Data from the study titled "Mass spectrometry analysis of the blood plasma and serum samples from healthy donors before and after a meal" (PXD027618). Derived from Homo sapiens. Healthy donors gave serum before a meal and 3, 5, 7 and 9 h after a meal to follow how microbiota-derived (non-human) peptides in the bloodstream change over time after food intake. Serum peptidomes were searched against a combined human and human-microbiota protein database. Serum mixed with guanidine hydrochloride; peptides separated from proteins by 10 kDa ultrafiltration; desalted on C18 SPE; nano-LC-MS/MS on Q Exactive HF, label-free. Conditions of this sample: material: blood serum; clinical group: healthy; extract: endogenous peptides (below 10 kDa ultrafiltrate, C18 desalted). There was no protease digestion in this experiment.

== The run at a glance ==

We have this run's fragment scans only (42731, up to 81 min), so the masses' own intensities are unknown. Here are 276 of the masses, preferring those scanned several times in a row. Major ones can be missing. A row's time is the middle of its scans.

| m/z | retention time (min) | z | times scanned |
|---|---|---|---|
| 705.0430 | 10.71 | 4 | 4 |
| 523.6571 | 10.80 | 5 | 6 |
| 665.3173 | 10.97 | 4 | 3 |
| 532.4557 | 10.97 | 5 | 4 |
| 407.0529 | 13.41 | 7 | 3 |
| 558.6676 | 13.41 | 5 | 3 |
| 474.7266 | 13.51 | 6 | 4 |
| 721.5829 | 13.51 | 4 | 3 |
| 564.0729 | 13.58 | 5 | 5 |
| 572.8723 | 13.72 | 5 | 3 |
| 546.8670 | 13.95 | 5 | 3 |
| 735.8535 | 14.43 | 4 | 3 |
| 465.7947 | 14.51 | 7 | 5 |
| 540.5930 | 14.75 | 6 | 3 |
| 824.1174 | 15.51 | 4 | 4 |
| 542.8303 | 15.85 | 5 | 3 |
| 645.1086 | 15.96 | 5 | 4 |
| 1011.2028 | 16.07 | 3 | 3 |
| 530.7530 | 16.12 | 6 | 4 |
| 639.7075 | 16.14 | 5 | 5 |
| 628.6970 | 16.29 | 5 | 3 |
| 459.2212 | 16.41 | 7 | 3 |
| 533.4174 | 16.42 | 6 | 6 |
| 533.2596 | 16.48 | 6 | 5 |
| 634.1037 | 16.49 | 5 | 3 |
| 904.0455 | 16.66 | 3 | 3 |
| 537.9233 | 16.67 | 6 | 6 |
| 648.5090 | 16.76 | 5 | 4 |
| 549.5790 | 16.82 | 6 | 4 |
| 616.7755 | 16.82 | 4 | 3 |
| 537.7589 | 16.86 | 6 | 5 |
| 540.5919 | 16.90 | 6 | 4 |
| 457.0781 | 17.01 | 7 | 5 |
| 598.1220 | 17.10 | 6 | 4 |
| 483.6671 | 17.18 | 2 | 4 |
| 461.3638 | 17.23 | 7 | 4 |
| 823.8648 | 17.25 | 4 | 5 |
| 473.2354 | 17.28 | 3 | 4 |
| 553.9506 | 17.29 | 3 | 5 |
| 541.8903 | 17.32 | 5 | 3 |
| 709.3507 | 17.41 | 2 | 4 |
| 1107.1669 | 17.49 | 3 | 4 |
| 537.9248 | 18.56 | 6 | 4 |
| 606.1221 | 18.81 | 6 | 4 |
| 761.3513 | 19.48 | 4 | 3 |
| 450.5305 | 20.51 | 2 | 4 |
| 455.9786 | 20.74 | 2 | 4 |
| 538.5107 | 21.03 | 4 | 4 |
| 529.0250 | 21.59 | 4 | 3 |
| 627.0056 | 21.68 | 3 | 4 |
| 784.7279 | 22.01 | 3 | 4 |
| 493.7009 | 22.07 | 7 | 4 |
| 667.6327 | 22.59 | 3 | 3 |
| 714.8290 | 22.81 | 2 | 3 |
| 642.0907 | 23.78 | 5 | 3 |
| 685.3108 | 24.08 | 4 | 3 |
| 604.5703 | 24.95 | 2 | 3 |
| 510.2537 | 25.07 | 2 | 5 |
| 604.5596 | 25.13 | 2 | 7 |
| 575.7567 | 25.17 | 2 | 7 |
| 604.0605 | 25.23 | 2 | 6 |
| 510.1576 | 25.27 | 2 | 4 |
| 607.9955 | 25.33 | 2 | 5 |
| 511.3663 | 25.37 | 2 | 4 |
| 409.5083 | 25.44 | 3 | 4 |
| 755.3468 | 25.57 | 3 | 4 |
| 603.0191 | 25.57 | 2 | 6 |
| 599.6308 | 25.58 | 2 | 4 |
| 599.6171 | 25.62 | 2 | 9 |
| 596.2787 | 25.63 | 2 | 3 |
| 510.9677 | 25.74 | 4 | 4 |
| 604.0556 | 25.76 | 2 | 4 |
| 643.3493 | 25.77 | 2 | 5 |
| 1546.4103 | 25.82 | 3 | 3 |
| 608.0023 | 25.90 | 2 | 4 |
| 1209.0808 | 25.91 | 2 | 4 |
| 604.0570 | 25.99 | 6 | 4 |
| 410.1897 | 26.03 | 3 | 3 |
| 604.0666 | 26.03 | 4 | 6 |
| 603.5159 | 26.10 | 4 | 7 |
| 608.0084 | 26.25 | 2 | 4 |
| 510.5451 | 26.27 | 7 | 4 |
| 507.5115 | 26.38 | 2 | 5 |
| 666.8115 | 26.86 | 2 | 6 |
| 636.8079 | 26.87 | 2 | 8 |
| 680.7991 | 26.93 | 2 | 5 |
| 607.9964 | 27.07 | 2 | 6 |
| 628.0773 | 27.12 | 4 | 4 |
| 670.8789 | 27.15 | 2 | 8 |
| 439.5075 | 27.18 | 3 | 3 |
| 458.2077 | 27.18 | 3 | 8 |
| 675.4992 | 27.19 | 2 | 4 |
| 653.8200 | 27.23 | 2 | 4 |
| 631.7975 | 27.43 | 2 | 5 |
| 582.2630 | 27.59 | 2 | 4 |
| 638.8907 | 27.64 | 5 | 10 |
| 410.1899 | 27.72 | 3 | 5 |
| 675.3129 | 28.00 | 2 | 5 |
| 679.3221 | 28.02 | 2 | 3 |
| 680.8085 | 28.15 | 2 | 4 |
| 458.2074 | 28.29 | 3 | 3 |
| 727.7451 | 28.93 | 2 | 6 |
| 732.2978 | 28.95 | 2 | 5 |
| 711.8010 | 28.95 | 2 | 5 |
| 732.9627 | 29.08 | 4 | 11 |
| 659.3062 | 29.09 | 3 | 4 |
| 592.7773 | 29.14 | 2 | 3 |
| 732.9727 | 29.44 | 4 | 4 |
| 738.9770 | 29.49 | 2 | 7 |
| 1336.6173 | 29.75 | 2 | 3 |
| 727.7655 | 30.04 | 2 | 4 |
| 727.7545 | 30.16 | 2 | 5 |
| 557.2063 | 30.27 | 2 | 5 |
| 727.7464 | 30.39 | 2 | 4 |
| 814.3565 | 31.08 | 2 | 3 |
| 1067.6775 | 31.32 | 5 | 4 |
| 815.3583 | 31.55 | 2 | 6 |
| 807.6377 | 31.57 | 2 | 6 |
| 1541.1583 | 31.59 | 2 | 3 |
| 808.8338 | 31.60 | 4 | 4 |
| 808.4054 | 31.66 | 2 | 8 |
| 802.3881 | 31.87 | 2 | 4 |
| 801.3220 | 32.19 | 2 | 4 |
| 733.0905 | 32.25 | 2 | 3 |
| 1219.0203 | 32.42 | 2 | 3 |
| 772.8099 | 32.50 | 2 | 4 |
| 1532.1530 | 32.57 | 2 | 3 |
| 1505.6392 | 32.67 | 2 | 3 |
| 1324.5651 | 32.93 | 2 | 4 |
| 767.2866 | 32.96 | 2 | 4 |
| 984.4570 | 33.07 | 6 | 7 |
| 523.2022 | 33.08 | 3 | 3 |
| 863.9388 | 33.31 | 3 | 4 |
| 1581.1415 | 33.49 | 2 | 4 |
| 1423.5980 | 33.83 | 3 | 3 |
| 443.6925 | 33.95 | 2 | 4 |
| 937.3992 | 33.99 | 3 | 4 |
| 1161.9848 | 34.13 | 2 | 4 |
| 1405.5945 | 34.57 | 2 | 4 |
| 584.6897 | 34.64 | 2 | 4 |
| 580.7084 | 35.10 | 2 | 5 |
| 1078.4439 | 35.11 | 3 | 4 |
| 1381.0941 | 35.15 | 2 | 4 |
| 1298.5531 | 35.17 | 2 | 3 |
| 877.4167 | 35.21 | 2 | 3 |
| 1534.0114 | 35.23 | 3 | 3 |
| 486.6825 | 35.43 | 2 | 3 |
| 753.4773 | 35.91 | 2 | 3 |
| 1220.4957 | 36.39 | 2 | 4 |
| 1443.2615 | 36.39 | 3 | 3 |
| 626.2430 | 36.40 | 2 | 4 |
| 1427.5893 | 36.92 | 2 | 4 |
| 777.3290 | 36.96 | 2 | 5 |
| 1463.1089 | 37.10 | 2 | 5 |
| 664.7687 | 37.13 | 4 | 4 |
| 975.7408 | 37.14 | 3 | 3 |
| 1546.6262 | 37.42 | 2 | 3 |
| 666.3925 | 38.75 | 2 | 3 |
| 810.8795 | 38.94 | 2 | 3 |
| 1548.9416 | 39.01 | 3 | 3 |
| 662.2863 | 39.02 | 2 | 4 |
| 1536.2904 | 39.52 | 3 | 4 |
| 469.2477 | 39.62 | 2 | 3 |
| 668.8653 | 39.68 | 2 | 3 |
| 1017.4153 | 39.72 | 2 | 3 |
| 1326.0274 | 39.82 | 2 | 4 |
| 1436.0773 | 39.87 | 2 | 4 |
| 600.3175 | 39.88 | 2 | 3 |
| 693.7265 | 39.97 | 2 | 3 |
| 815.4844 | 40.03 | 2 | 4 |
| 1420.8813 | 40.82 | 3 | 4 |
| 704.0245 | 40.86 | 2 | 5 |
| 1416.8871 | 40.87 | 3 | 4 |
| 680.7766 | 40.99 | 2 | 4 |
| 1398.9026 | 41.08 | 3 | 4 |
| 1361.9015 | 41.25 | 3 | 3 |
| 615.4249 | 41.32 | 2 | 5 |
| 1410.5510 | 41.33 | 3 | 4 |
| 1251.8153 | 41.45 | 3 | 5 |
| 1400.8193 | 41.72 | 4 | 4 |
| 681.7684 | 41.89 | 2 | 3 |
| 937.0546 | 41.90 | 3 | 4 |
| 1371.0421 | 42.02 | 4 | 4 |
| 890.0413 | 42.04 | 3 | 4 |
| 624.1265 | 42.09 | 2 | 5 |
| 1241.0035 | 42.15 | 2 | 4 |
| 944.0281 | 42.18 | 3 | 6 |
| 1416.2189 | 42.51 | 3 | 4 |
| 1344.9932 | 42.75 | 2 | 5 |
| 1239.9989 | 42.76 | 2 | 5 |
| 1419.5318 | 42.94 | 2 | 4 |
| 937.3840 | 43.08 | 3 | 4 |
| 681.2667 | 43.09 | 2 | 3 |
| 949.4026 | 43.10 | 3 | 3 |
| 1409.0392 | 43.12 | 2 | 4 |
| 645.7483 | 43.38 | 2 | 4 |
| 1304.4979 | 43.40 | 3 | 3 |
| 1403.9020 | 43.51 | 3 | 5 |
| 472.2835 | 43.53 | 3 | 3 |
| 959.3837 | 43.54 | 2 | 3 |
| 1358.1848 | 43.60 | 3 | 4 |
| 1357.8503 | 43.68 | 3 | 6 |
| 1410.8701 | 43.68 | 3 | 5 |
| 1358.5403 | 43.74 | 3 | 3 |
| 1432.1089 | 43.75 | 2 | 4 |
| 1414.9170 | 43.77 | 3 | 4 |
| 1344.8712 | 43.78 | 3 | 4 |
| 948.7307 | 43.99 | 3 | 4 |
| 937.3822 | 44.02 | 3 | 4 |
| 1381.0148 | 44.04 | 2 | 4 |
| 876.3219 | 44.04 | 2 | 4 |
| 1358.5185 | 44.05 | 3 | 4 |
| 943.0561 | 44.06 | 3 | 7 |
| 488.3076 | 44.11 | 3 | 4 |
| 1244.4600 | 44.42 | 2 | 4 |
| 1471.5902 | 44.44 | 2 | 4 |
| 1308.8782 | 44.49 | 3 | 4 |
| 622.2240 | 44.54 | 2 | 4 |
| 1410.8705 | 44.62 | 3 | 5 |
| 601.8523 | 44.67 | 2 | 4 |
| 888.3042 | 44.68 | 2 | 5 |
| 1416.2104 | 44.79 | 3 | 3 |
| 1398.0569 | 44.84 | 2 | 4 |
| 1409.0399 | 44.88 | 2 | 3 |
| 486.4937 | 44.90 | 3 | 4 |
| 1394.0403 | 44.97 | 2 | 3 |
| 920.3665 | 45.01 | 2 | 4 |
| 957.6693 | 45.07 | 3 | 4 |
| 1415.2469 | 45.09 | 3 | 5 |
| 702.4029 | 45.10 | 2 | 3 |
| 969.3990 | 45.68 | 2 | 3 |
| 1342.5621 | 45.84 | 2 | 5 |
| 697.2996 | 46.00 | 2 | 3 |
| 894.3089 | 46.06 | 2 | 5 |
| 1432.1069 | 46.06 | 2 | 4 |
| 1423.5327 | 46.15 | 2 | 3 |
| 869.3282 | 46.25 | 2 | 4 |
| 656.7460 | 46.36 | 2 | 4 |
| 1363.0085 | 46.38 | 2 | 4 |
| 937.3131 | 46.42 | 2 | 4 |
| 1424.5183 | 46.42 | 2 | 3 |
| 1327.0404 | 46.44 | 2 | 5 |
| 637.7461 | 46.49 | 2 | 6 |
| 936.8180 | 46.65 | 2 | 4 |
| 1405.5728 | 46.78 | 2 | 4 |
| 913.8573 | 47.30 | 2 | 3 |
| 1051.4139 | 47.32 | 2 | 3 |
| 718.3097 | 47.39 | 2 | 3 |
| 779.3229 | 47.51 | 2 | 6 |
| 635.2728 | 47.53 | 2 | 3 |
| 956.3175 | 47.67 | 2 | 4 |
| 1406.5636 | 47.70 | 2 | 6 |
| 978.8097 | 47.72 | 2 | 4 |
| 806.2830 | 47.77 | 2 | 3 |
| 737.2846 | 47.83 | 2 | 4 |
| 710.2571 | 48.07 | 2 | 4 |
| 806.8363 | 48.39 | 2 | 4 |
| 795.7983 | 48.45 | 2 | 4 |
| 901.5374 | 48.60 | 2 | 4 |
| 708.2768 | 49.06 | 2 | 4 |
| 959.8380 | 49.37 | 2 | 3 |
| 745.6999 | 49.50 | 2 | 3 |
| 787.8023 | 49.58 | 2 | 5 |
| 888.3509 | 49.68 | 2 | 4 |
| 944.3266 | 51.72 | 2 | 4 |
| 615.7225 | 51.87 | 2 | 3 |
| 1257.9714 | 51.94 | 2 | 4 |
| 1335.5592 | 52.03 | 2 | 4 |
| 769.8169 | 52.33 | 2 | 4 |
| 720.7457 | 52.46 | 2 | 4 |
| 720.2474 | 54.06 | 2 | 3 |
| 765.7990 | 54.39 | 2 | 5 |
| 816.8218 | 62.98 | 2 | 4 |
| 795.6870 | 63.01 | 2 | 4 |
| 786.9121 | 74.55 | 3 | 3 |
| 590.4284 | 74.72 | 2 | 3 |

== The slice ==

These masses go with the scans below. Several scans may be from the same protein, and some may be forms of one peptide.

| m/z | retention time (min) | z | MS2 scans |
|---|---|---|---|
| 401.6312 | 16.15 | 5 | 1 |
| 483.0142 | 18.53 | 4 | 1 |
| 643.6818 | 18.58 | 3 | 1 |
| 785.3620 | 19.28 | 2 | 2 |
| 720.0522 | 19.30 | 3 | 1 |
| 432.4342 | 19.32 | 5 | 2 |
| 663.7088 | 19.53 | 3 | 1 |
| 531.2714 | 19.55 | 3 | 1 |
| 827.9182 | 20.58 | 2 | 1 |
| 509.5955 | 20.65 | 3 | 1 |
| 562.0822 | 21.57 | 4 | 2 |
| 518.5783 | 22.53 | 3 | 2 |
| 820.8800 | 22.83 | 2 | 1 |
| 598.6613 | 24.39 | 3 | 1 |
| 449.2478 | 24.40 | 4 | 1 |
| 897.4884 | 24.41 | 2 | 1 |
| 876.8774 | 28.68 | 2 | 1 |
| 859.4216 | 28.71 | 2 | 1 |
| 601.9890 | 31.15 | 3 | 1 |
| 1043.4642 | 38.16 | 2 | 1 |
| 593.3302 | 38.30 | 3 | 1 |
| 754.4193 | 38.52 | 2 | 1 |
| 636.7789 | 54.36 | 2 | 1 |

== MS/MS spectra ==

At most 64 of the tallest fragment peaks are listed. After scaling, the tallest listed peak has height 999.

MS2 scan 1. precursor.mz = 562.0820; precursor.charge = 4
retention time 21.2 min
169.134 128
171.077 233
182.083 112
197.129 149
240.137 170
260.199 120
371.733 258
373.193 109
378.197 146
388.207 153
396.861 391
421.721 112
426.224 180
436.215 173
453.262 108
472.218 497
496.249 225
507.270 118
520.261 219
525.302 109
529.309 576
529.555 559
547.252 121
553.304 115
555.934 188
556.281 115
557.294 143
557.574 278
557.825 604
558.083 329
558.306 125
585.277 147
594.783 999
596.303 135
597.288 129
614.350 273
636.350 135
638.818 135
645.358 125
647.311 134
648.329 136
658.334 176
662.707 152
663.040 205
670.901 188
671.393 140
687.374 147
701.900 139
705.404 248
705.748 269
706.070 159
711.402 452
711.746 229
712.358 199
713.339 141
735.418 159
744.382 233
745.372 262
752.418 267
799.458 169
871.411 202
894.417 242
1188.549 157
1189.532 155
Ranking:
1. TLRKDKTLLRDEKKMEKL	90%
From: Talin-1 (TLN1, Q9Y490)
Explained peaks: 260.199 = y2; 453.262 = y7^2; 645.358 = y10^2; 701.900 = y11^2; 752.418 = y12^2; 614.350 = b5; 371.733 = b6^2; 670.901 = b11^2; 735.418 = b12^2; 799.458 = b13^2; 662.707 = b16^3; 705.404 = b17^3; 636.350 = y10-H2O^2; 197.129 = b2-H2O; 557.574 = parent-H2O^4; 557.825 = parent-NH3^4; 663.040 = b16^3+i

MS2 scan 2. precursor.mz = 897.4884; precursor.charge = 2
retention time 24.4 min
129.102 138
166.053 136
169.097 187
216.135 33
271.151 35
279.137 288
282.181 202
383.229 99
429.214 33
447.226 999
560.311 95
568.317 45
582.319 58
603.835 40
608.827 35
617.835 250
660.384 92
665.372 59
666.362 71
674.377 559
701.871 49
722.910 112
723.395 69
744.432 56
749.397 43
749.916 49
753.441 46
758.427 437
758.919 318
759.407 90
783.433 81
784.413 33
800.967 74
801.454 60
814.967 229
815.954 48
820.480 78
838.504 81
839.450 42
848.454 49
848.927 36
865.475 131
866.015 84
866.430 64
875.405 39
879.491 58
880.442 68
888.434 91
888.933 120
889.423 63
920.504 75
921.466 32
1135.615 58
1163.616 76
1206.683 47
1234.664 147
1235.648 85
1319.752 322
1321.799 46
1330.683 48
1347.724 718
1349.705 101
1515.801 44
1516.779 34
Ranking:
1. NRVGKVEHGSVALPAIM[Oxidation]	98%
From: Talin-1 (TLN1, Q9Y490)
Explained peaks: 166.053 = y1; 279.137 = y2; 447.226 = y4; 560.311 = y5; 271.151 = b2; 920.504 = b8; 1163.616 = b11; 582.319 = b11^2; 1234.664 = b12; 617.835 = b12^2; 674.377 = b13^2; 722.910 = b14^2; 758.427 = b15^2; 814.967 = b16^2; 383.229 = y4-CH4SO; 429.214 = y4-H2O; 608.827 = b12-H2O^2; 665.372 = b13-H2O^2; 749.916 = b15-NH3^2; 169.097 = PA internal; 282.181 = ALP internal

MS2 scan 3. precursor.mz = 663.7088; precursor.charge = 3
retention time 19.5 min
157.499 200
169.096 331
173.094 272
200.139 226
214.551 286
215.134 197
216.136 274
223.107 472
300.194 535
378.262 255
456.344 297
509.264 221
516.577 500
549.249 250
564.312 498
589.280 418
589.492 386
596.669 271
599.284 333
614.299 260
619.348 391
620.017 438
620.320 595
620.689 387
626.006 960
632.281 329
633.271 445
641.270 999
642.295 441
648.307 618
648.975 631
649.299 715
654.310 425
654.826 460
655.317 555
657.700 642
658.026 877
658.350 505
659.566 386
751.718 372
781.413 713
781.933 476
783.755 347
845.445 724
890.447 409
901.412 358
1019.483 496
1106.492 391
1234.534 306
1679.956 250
Ranking:
1. EERLAQYESKKAKKPAL	90%
From: Elongation factor 1-beta (EEF1B2, P24534)
Explained peaks: 300.194 = y3; 378.262 = y7^2; 890.447 = b7; 1019.483 = b8; 1106.492 = b9; 781.413 = b13^2; 657.700 = parent-H2O^3; 658.026 = parent-NH3^3

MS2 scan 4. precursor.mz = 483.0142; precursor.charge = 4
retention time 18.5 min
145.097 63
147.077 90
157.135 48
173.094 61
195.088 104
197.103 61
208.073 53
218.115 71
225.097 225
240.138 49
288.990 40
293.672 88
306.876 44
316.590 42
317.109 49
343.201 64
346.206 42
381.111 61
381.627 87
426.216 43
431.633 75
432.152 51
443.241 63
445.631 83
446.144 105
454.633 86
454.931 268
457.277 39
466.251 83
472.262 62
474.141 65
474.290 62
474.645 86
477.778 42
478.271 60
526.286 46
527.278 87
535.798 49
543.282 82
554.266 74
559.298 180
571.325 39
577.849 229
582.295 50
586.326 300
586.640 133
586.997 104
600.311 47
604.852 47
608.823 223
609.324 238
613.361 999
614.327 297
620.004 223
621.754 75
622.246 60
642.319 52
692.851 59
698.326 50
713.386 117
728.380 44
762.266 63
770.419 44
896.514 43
Ranking:
1. ATVRDAVVGRPSMDKKAQ	99%
From: Atlastin-3 (ATL3, Q6DD88)
Explained peaks: 147.077 = y1; 218.115 = y2; 346.206 = y3; 559.298 = y10^2; 608.823 = y11^2; 586.326 = y16^3; 620.004 = y17^3; 173.094 = b2; 543.282 = b5; 614.327 = b6; 713.386 = b7; 728.380 = b14^2; 571.325 = b16^3; 457.277 = y4-NH3; 600.311 = y11-NH3^2; 145.097 = a2; 609.324 = y11^2+i

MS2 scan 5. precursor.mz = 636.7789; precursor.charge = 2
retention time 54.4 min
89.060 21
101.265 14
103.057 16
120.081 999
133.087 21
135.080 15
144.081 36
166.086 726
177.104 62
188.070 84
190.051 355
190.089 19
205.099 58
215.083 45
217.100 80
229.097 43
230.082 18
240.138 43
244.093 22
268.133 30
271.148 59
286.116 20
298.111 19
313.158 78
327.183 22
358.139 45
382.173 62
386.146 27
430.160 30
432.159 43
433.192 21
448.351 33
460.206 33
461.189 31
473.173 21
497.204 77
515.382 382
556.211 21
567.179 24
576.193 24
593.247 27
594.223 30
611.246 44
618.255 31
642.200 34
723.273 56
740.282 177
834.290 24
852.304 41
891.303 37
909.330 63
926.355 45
Ranking: unknown

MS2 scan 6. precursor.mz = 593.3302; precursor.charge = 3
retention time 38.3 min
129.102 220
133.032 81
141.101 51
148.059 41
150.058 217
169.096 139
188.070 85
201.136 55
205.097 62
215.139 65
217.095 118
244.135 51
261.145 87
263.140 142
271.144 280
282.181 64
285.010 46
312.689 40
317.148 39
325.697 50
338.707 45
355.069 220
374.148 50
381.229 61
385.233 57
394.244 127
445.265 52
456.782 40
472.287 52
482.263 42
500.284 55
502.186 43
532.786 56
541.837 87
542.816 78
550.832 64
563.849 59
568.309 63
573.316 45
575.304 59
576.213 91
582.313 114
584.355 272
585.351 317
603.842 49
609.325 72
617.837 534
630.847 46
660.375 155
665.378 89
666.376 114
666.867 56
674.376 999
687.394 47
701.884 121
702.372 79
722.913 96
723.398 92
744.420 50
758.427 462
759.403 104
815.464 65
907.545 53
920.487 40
Compared with scan 2, the neutral mass is about 15.99 Da lighter. The peaks in common include that scan's b11^2, b12^2, b13^2, b14^2 and b15^2. Shifted by that mass: scan 2's y1 to 150.058, y2 to 263.140.
Ranking:
1. NRVGKVEHGSVALPAIM	90%
From: Talin-1 (TLN1, Q9Y490)
Explained peaks: 150.058 = y1; 263.140 = y2; 532.786 = b10^2; 582.313 = b11^2; 617.837 = b12^2; 674.376 = b13^2; 722.913 = b14^2; 758.427 = b15^2; 573.316 = b11-H2O^2; 609.325 = b12-NH3^2; 665.378 = b13-H2O^2; 282.181 = ALP internal

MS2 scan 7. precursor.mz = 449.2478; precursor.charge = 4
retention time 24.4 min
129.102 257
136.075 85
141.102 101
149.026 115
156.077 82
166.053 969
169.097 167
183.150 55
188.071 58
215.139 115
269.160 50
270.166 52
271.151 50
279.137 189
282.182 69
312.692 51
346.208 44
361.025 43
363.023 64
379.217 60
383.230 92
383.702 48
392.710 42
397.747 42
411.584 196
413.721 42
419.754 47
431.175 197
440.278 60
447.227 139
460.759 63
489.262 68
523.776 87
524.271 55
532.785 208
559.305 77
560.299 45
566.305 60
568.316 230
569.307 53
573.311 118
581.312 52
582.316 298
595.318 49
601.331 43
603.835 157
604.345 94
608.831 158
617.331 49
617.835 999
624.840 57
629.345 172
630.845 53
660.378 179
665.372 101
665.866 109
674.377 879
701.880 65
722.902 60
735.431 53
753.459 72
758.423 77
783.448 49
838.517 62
Same neutral mass as scan 2, in a different charge state and at about the same time. The peaks in common include that scan's b11^2, b12^2, b13^2, b14^2, b15^2, y1, y2 and y4.
Ranking:
1. NRVGKVEHGSVALPAIM[Oxidation]	99%
From: Talin-1 (TLN1, Q9Y490)
Explained peaks: 166.053 = y1; 279.137 = y2; 447.227 = y4; 271.151 = b2; 783.448 = b7; 460.759 = b8^2; 489.262 = b9^2; 532.785 = b10^2; 582.316 = b11^2; 617.835 = b12^2; 674.377 = b13^2; 722.902 = b14^2; 758.423 = b15^2; 215.139 = y2-CH4SO; 383.230 = y4-CH4SO; 523.776 = b10-H2O^2; 524.271 = b10-NH3^2; 573.311 = b11-H2O^2; 608.831 = b12-H2O^2; 665.372 = b13-H2O^2; 665.866 = b13-NH3^2; 141.102 = PA-CO internal; 169.097 = PA internal; 282.182 = ALP internal

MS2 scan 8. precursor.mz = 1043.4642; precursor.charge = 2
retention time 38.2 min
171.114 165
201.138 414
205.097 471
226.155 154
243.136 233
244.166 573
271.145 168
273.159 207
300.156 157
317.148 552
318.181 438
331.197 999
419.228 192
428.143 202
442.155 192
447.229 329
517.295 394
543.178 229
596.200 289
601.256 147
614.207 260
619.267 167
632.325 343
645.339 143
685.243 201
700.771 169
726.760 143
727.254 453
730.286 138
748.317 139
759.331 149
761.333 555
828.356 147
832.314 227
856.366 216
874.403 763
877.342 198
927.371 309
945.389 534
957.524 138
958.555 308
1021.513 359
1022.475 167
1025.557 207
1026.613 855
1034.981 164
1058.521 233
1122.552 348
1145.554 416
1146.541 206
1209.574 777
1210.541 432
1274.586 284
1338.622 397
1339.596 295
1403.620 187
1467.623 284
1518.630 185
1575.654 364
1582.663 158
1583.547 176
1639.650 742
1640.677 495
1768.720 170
Ranking:
1. FGLEGDEESTM[Oxidation]LEDSVSPK	99%
From: Talin-1 (TLN1, Q9Y490)
Explained peaks: 244.166 = y2; 331.197 = y3; 517.295 = y5; 632.325 = y6; 1122.552 = y10; 1209.574 = y11; 1338.622 = y12; 1467.623 = y13; 1582.663 = y14; 1768.720 = y16; 205.097 = b2; 318.181 = b3; 447.229 = b4; 619.267 = b6; 748.317 = b7; 877.342 = b8; 226.155 = y2-H2O; 601.256 = b6-H2O; 419.228 = a4; 300.156 = GLE internal

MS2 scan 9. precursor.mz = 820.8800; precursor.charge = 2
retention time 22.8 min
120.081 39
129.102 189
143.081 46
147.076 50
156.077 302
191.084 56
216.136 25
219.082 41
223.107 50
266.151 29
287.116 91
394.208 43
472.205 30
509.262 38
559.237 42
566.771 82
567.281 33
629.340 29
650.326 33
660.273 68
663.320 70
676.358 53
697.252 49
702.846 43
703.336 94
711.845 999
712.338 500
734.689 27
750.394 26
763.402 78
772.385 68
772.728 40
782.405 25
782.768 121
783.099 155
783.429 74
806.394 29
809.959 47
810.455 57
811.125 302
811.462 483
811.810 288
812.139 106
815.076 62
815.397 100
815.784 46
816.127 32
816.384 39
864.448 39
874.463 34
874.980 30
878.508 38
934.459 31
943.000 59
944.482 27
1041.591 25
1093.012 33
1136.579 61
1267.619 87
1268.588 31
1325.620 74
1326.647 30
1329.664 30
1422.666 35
Ranking:
1. SMPPAQQQITSGQMH	99%
From: Talin-1 (TLN1, Q9Y490)
Explained peaks: 156.077 = y1; 287.116 = y2; 472.205 = y4; 559.237 = y5; 660.273 = y6; 1325.620 = y12; 663.320 = y12^2; 1422.666 = y13; 711.845 = y13^2; 219.082 = b2; 702.846 = y13-H2O^2; 703.336 = y13-NH3^2; 191.084 = a2; 266.151 = PPA internal; 394.208 = PPAQ internal; 650.326 = PPAQQQ internal

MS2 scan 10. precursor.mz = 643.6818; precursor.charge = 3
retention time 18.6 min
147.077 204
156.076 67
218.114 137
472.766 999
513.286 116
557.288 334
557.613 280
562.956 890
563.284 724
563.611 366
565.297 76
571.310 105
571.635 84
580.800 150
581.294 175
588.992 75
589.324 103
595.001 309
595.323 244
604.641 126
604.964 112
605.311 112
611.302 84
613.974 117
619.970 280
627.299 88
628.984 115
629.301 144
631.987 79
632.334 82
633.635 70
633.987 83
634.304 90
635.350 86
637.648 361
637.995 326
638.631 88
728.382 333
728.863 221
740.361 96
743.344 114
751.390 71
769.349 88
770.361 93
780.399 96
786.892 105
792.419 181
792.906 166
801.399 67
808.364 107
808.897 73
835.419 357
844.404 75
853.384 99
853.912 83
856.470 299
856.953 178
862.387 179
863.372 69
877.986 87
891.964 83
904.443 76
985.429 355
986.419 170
Same neutral mass as scan 4, in a different charge state and at about the same time. The peaks in common include that scan's b14^2, y1 and y2.
Ranking:
1. ATVRDAVVGRPSMDKKAQ	90%
From: Atlastin-3 (ATL3, Q6DD88)
Explained peaks: 147.077 = y1; 218.114 = y2; 589.324 = y5; 904.443 = y8; 751.390 = y14^2; 728.382 = b14^2; 792.419 = b15^2; 856.470 = b16^2; 571.310 = y5-H2O; 637.995 = parent-NH3^3

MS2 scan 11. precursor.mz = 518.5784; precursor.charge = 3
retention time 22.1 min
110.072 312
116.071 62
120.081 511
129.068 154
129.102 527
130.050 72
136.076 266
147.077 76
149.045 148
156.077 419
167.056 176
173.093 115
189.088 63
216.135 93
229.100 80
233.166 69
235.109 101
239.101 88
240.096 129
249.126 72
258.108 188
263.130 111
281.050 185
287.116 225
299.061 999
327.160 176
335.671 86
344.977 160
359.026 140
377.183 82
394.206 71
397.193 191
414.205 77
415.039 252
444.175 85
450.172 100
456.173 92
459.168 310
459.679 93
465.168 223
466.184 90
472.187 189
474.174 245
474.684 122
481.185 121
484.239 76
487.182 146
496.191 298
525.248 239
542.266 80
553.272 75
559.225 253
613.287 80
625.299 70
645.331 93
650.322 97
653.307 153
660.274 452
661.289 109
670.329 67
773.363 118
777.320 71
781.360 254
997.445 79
Against scan 9, the neutral mass is about 87.03 Da lighter. Recurring here: scan 9's y1, y2, y5 and y6.
Ranking:
1. MPPAQQQITSGQMH	99%
From: Talin-1 (TLN1, Q9Y490)
Explained peaks: 156.077 = y1; 287.116 = y2; 559.225 = y5; 660.274 = y6; 773.363 = y7; 229.100 = b2; 397.193 = b4; 525.248 = b5; 653.307 = b6; 781.360 = b7; 394.206 = PPAQ internal; 553.272 = PAQQQ internal; 650.322 = PPAQQQ internal; 110.072 = imm(H)

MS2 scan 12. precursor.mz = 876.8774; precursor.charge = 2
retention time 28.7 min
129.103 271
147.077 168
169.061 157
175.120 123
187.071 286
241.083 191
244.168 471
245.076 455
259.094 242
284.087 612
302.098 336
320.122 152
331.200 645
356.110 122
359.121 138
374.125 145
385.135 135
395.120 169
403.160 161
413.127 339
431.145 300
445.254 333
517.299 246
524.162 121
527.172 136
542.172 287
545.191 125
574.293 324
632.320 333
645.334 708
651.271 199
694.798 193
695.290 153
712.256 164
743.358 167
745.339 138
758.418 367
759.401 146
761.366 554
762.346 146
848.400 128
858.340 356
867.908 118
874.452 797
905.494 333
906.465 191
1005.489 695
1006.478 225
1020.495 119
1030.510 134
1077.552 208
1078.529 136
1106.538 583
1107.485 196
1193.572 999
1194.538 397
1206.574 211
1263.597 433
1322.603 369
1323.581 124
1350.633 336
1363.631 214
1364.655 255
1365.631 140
Compared with scan 8, the neutral mass is about 333.17 Da lighter. Recurring here: scan 8's y2, y3, y5 and y6.
Ranking:
1. EGDEESTMLEDSVSPK	99%
From: Talin-1 (TLN1, Q9Y490)
Explained peaks: 244.168 = y2; 331.200 = y3; 517.299 = y5; 632.320 = y6; 761.366 = y7; 874.452 = y8; 1005.489 = y9; 1106.538 = y10; 1193.572 = y11; 1322.603 = y12; 187.071 = b2; 302.098 = b3; 431.145 = b4; 129.103 = y1-H2O; 743.358 = y7-H2O; 169.061 = b2-H2O; 284.087 = b3-H2O; 413.127 = b4-H2O; 542.172 = b5-H2O; 241.083 = EE-H2O internal; 245.076 = DE internal; 259.094 = EE internal

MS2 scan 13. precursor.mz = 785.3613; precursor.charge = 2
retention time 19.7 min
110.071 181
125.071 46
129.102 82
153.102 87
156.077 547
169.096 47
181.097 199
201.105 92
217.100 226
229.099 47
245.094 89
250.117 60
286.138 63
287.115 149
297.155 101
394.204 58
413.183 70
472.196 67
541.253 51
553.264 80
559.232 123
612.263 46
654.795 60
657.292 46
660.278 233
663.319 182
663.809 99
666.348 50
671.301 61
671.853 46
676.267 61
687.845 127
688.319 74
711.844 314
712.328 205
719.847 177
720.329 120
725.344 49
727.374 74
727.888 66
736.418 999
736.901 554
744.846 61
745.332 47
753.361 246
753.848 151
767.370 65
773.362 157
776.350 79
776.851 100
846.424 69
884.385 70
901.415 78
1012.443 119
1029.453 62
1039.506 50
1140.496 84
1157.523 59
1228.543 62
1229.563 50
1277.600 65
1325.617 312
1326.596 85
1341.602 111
Relative to scan 11, this peptide measures about 15.99 Da heavier. Recurring here: that scan's y1, y2, y5, y6 and y7. Shifted by that mass: that scan's b2 to 245.094, b4 to 413.183, b5 to 541.253.
Ranking:
1. M[Oxidation]PPAQQQITSGQMH	99%
From: Talin-1 (TLN1, Q9Y490)
Explained peaks: 156.077 = y1; 287.115 = y2; 472.196 = y4; 559.232 = y5; 660.278 = y6; 773.362 = y7; 901.415 = y8; 1157.523 = y10; 1325.617 = y12; 663.319 = y12^2; 711.844 = y13^2; 245.094 = b2; 413.183 = b4; 541.253 = b5; 884.385 = y8-NH3; 1012.443 = y9-NH3; 1140.496 = y10-NH3; 654.795 = y12-NH3^2; 181.097 = b2-CH4SO; 217.100 = a2; 753.361 = parent-CH4SO^2; 776.350 = parent-H2O^2; 776.851 = parent-NH3^2; 169.096 = PA internal; 297.155 = PAQ internal; 110.071 = imm(H)

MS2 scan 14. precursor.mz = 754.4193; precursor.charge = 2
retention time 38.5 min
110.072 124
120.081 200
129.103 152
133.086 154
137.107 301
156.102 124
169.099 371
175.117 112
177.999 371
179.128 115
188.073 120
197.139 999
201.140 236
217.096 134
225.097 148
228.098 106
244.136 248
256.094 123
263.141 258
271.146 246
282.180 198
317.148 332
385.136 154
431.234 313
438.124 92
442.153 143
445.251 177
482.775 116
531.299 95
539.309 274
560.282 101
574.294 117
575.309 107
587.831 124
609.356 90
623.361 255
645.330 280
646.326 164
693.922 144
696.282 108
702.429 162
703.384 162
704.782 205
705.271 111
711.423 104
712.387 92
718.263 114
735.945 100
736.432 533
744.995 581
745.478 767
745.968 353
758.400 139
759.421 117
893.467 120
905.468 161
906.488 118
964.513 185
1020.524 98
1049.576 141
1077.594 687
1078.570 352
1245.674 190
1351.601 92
Relative to scan 6, this peptide measures about 270.14 Da lighter. Recurring here: scan 6's y2. Moved by the same mass, divided by the ion's charge: that scan's b13^2 to 539.309 (b11^2 here), b14^2 to 587.831 (b12^2 here), b15^2 to 623.361 (b13^2 here).
Ranking:
1. VGKVEHGSVALPAIM	90%
From: Talin-1 (TLN1, Q9Y490)
Explained peaks: 263.141 = y2; 431.234 = y4; 893.467 = b9; 964.513 = b10; 1077.594 = b11; 539.309 = b11^2; 587.831 = b12^2; 1245.674 = b13; 623.361 = b13^2; 129.103 = a2; 110.072 = imm(H)

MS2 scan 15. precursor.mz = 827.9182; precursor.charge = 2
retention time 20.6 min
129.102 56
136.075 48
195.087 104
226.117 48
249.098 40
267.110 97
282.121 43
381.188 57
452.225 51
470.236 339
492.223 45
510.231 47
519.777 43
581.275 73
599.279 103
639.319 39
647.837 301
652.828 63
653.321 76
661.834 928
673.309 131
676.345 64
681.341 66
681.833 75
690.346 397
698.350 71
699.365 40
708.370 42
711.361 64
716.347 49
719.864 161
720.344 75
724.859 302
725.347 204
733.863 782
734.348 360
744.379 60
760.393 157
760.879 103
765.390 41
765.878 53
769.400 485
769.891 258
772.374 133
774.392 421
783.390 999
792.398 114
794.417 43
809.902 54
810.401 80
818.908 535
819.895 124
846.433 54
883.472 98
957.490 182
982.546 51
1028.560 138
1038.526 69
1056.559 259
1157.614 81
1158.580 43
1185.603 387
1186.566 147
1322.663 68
Ranking:
1. [Gln->pyro-Glu]-QQYNRVGKVEHGSVA	99%
From: Talin-1 (TLN1, Q9Y490)
Explained peaks: 470.236 = y5; 599.279 = y6; 698.350 = y7; 883.472 = y9; 708.370 = y13^2; 673.309 = b5; 772.374 = b6; 957.490 = b8; 1056.559 = b9; 1185.603 = b10; 1322.663 = b11; 661.834 = b11^2; 690.346 = b12^2; 733.863 = b13^2; 783.390 = b14^2; 452.225 = y5-H2O; 699.365 = y13-H2O^2; 519.777 = b9-H2O^2; 652.828 = b11-H2O^2; 653.321 = b11-NH3^2; 681.341 = b12-H2O^2; 681.833 = b12-NH3^2; 724.859 = b13-H2O^2; 725.347 = b13-NH3^2; 774.392 = b14-H2O^2; 744.379 = a6; 1028.560 = a9; 1157.614 = a10; 818.908 = parent-H2O^2; 195.087 = HG internal; 249.098 = EH-H2O internal; 267.110 = EH internal; 282.121 = HGS internal; 381.188 = HGSV internal; 136.075 = imm(Y)

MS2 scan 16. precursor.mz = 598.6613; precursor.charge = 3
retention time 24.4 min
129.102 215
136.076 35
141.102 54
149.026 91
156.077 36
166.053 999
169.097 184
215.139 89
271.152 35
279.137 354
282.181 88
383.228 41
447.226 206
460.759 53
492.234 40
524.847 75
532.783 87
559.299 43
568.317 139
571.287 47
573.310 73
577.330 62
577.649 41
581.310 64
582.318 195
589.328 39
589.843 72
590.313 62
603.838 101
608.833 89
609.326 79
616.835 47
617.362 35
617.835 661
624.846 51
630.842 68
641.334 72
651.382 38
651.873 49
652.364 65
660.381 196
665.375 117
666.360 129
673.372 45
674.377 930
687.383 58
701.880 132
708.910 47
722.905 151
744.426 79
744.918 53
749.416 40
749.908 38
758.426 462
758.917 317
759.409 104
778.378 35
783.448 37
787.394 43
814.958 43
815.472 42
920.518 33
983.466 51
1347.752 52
Same neutral mass as scan 7, in a different charge state and at about the same time. Shared peaks include that scan's b11^2, b12^2, b13^2, b14^2, b15^2, y1, y2 and y4.
Ranking:
1. NRVGKVEHGSVALPAIM[Oxidation]	99%
From: Talin-1 (TLN1, Q9Y490)
Explained peaks: 166.053 = y1; 279.137 = y2; 447.226 = y4; 271.152 = b2; 783.448 = b7; 460.759 = b8^2; 532.783 = b10^2; 582.318 = b11^2; 617.835 = b12^2; 1347.752 = b13; 674.377 = b13^2; 722.905 = b14^2; 758.426 = b15^2; 814.958 = b16^2; 215.139 = y2-CH4SO; 383.228 = b7-H2O^2; 573.310 = b11-H2O^2; 608.833 = b12-H2O^2; 609.326 = b12-NH3^2; 665.375 = b13-H2O^2; 749.416 = b15-H2O^2; 749.908 = b15-NH3^2; 577.330 = parent-CH4SO^3; 141.102 = PA-CO internal; 169.097 = PA internal; 282.181 = ALP internal

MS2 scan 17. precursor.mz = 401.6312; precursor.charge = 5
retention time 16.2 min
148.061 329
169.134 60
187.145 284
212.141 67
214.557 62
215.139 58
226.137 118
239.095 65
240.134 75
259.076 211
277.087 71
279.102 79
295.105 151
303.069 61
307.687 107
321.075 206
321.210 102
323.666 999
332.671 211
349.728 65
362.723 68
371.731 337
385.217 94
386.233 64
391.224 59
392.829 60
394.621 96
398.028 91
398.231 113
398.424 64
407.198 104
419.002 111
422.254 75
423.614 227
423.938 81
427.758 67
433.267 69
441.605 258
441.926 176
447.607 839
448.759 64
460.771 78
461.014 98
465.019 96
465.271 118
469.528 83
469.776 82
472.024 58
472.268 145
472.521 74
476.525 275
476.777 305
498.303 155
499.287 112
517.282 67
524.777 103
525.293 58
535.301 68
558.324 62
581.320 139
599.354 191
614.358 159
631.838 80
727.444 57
Against scan 1, the neutral mass is about 241.18 Da lighter. Shared peaks include scan 1's b5 and b6^2. Shifted by that mass, divided by the ion's charge: that scan's y7^2 to 332.671 (y5^2 here), y10^2 to 524.777 (y8^2 here), y11^2 to 581.320 (y9^2 here), y12^2 to 631.838 (y10^2 here).
Ranking:
1. TLRKDKTLLRDEKKME	99%
From: Talin-1 (TLN1, Q9Y490)
Explained peaks: 148.061 = y1; 279.102 = y2; 407.198 = y3; 535.301 = y4; 332.671 = y5^2; 524.777 = y8^2; 581.320 = y9^2; 631.838 = y10^2; 215.139 = b2; 614.358 = b5; 307.687 = b5^2; 371.731 = b6^2; 422.254 = b7^2; 447.607 = b11^3; 517.282 = y4-H2O; 323.666 = y5-H2O^2; 362.723 = b6-H2O^2; 187.145 = a2; 398.028 = parent-H2O^5; 398.231 = parent-NH3^5; 498.303 = LLRD internal

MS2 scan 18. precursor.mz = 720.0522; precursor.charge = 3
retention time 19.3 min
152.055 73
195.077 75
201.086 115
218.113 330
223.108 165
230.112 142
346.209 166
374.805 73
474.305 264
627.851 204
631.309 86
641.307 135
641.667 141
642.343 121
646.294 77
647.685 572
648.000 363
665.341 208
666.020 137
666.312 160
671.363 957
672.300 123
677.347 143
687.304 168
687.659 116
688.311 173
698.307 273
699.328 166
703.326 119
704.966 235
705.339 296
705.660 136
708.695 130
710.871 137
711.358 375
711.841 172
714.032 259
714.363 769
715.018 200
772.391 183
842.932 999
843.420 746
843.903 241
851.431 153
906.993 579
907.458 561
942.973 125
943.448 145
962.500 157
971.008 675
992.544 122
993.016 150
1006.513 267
Against scan 4, the neutral mass is about 229.11 Da heavier. Shared peaks include scan 4's y2 and y3. Moved by the same mass, divided by the ion's charge: that scan's b5 to 772.391 (b7 here), b6 to 843.420 (b8 here), b14^2 to 842.932 (b16^2 here).
Ranking:
1. TQATVRDAVVGRPSMDKKAQ	90%
From: Atlastin-3 (ATL3, Q6DD88)
Explained peaks: 218.113 = y2; 346.209 = y3; 474.305 = y4; 230.112 = b2; 772.391 = b7; 843.420 = b8; 627.851 = b12^2; 842.932 = b16^2; 971.008 = b18^2; 201.086 = y2-NH3; 962.500 = b18-NH3^2; 714.363 = parent-NH3^3

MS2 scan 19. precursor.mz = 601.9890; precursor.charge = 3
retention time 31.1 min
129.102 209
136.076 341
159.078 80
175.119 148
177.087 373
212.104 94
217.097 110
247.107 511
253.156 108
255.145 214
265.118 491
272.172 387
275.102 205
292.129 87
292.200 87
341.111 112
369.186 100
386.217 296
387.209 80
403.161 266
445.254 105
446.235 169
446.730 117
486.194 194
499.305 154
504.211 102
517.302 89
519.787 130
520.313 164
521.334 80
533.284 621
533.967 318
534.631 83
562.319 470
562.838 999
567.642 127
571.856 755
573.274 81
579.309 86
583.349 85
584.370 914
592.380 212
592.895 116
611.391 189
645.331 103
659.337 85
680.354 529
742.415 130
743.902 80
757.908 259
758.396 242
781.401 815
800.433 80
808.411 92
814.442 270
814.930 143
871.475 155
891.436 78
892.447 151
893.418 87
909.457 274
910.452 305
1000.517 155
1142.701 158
Ranking:
1. LVRELMEEKKEEITG	90%
From: Talin-1 (TLN1, Q9Y490)
Explained peaks: 177.087 = y2; 611.391 = b5; 871.475 = b7; 1000.517 = b8; 757.908 = b12^2; 814.442 = b13^2; 159.078 = y2-H2O; 659.337 = y6-NH3; 645.331 = y11-NH3^2

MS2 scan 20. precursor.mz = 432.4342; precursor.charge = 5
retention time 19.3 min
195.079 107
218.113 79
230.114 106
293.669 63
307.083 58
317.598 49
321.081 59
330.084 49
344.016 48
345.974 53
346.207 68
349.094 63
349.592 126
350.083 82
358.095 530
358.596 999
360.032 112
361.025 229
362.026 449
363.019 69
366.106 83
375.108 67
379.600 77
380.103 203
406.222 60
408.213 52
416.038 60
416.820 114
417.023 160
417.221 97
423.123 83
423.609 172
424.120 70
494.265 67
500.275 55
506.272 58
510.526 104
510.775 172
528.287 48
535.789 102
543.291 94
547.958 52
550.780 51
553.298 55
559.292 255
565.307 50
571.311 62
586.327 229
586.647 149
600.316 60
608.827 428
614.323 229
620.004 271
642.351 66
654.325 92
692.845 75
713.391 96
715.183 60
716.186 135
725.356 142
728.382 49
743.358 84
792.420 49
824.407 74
Same neutral mass as scan 18, in a different charge state and at about the same time. The peaks in common include that scan's b2, y2 and y3.
Ranking:
1. TQATVRDAVVGRPSMDKKAQ	90%
From: Atlastin-3 (ATL3, Q6DD88)
Explained peaks: 218.113 = y2; 346.207 = y3; 559.292 = y10^2; 608.827 = y11^2; 406.222 = y11^3; 553.298 = y15^3; 586.327 = y16^3; 620.004 = y17^3; 230.114 = b2; 571.311 = y5-H2O; 550.780 = y10-NH3^2; 600.316 = y11-NH3^2

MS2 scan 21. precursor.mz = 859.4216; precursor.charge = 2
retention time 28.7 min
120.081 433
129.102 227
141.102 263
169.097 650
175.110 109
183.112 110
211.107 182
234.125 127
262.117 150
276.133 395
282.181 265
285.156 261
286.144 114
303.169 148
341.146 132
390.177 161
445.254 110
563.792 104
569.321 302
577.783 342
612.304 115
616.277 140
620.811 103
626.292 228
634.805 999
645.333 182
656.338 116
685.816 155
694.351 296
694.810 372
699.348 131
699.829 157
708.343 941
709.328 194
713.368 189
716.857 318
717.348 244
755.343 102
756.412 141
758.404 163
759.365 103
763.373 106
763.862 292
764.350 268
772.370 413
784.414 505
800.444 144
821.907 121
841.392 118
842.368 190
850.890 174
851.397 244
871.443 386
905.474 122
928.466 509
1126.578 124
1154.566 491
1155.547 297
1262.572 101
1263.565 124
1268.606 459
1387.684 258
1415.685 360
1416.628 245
Ranking:
1. PAIMRSGASGPENFQVG	99%
From: Talin-1 (TLN1, Q9Y490)
Explained peaks: 175.110 = y2; 303.169 = y3; 169.097 = b2; 282.181 = b3; 569.321 = b5; 713.368 = b7; 784.414 = b8; 871.443 = b9; 928.466 = b10; 1154.566 = b12; 577.783 = b12^2; 1268.606 = b13; 634.805 = b13^2; 1415.685 = b14; 708.343 = b14^2; 772.370 = b15^2; 821.907 = b16^2; 285.156 = y3-H2O; 286.144 = y3-NH3; 626.292 = b13-NH3^2; 699.348 = b14-H2O^2; 699.829 = b14-NH3^2; 763.373 = b15-H2O^2; 763.862 = b15-NH3^2; 141.102 = a2; 1387.684 = a14; 234.125 = NF-CO internal; 262.117 = NF internal; 276.133 = FQ internal; 341.146 = PEN internal; 390.177 = NFQ internal; 120.081 = imm(F)

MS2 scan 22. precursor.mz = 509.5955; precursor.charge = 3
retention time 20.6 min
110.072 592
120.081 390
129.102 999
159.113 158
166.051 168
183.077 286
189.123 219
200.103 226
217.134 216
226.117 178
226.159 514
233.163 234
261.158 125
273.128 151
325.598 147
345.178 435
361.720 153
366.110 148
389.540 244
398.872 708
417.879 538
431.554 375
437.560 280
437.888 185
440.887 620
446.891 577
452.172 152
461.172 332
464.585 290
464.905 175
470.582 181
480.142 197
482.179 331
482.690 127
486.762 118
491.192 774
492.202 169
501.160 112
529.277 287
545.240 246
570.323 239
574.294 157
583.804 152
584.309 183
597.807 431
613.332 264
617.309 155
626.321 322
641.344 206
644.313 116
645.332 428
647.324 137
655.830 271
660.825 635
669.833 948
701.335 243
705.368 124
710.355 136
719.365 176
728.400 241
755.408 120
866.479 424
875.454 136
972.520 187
Compared with scan 15, this peptide measures about 128.06 Da lighter. Moved by the same mass, divided by the ion's charge: scan 15's b5 to 545.240 (b4 here), b6 to 644.313 (b5 here), b11^2 to 597.807 (b10^2 here), b12^2 to 626.321 (b11^2 here), b13^2 to 669.833 (b12^2 here).
Ranking:
1. [Gln->pyro-Glu]-QYNRVGKVEHGSVA	99%
From: Talin-1 (TLN1, Q9Y490)
Explained peaks: 189.123 = y2; 545.240 = b4; 273.128 = b4^2; 644.313 = b5; 701.335 = b6; 529.277 = b9^2; 597.807 = b10^2; 626.321 = b11^2; 669.833 = b12^2; 719.365 = b13^2; 617.309 = b11-H2O^2; 660.825 = b12-H2O^2; 710.355 = b13-H2O^2; 110.072 = imm(H)

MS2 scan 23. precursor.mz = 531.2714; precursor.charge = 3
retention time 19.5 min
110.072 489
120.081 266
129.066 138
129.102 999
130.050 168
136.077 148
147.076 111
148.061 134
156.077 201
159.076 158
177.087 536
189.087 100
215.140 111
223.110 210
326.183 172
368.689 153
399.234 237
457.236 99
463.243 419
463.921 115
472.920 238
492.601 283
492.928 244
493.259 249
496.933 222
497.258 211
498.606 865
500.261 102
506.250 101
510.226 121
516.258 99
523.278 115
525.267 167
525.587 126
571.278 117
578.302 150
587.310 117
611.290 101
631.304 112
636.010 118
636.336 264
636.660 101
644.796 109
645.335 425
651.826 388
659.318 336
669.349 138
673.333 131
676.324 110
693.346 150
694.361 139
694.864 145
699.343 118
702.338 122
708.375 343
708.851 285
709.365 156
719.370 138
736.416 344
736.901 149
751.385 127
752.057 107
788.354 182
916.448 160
Relative to scan 19, the neutral mass is about 212.15 Da lighter. The peaks in common include scan 19's y2. Moved by the same mass, divided by the ion's charge: scan 19's b5 to 399.234 (b3 here), b7 to 659.318 (b5 here), b8 to 788.354 (b6 here), b12^2 to 651.826 (b10^2 here), b13^2 to 708.375 (b11^2 here).
Ranking:
1. RELMEEKKEEITG	99%
From: Talin-1 (TLN1, Q9Y490)
Explained peaks: 177.087 = y2; 399.234 = b3; 659.318 = b5; 788.354 = b6; 916.448 = b7; 587.310 = b9^2; 651.826 = b10^2; 708.375 = b11^2; 159.076 = y2-H2O; 578.302 = b9-H2O^2; 525.267 = parent-H2O^3; 525.587 = parent-NH3^3

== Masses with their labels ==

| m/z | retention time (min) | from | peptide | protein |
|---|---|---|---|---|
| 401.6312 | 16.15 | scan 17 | TLRKDKTLLRDEKKME | TLN1 |
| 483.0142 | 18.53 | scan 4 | ATVRDAVVGRPSMDKKAQ | ATL3 |
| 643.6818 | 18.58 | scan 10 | ATVRDAVVGRPSMDKKAQ | ATL3 |
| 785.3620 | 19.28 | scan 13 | M[Oxidation]PPAQQQITSGQMH | TLN1 |
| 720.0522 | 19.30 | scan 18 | TQATVRDAVVGRPSMDKKAQ | ATL3 |
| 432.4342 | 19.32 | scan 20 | TQATVRDAVVGRPSMDKKAQ | ATL3 |
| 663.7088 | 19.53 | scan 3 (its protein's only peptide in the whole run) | EERLAQYESKKAKKPAL | EEF1B2 (rests on one peptide) |
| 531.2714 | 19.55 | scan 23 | RELMEEKKEEITG | TLN1 |
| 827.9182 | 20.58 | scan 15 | [Gln->pyro-Glu]-QQYNRVGKVEHGSVA | TLN1 |
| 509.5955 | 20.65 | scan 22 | [Gln->pyro-Glu]-QYNRVGKVEHGSVA | TLN1 |
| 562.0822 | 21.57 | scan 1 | TLRKDKTLLRDEKKMEKL | TLN1 |
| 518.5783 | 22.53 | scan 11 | MPPAQQQITSGQMH | TLN1 |
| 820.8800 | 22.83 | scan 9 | SMPPAQQQITSGQMH | TLN1 |
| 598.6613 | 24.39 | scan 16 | NRVGKVEHGSVALPAIM[Oxidation] | TLN1 |
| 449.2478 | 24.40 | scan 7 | NRVGKVEHGSVALPAIM[Oxidation] | TLN1 |
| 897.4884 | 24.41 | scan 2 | NRVGKVEHGSVALPAIM[Oxidation] | TLN1 |
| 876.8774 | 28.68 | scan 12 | EGDEESTMLEDSVSPK | TLN1 |
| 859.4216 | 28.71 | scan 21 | PAIMRSGASGPENFQVG | TLN1 |
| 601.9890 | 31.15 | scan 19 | LVRELMEEKKEEITG | TLN1 |
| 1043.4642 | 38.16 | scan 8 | FGLEGDEESTM[Oxidation]LEDSVSPK | TLN1 |
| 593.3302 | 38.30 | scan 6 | NRVGKVEHGSVALPAIM | TLN1 |
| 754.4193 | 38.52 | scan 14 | VGKVEHGSVALPAIM | TLN1 |
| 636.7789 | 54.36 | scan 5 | unassigned | - |

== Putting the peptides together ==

- Scans 1, 2, 6, 7, 8, 9, 11, 12, 13, 14, 15, 16, 17, 19, 21, 22 and 23: 13 peptides of Talin-1 (TLN1, Q9Y490). These scans cover residues 129-161, 409-427 and 434-481 of its 2541 residues.
- Scans 4, 10, 18 and 20: 2 peptides of Atlastin-3 (ATL3, Q6DD88). These scans cover residues 522-541 of its 541 residues.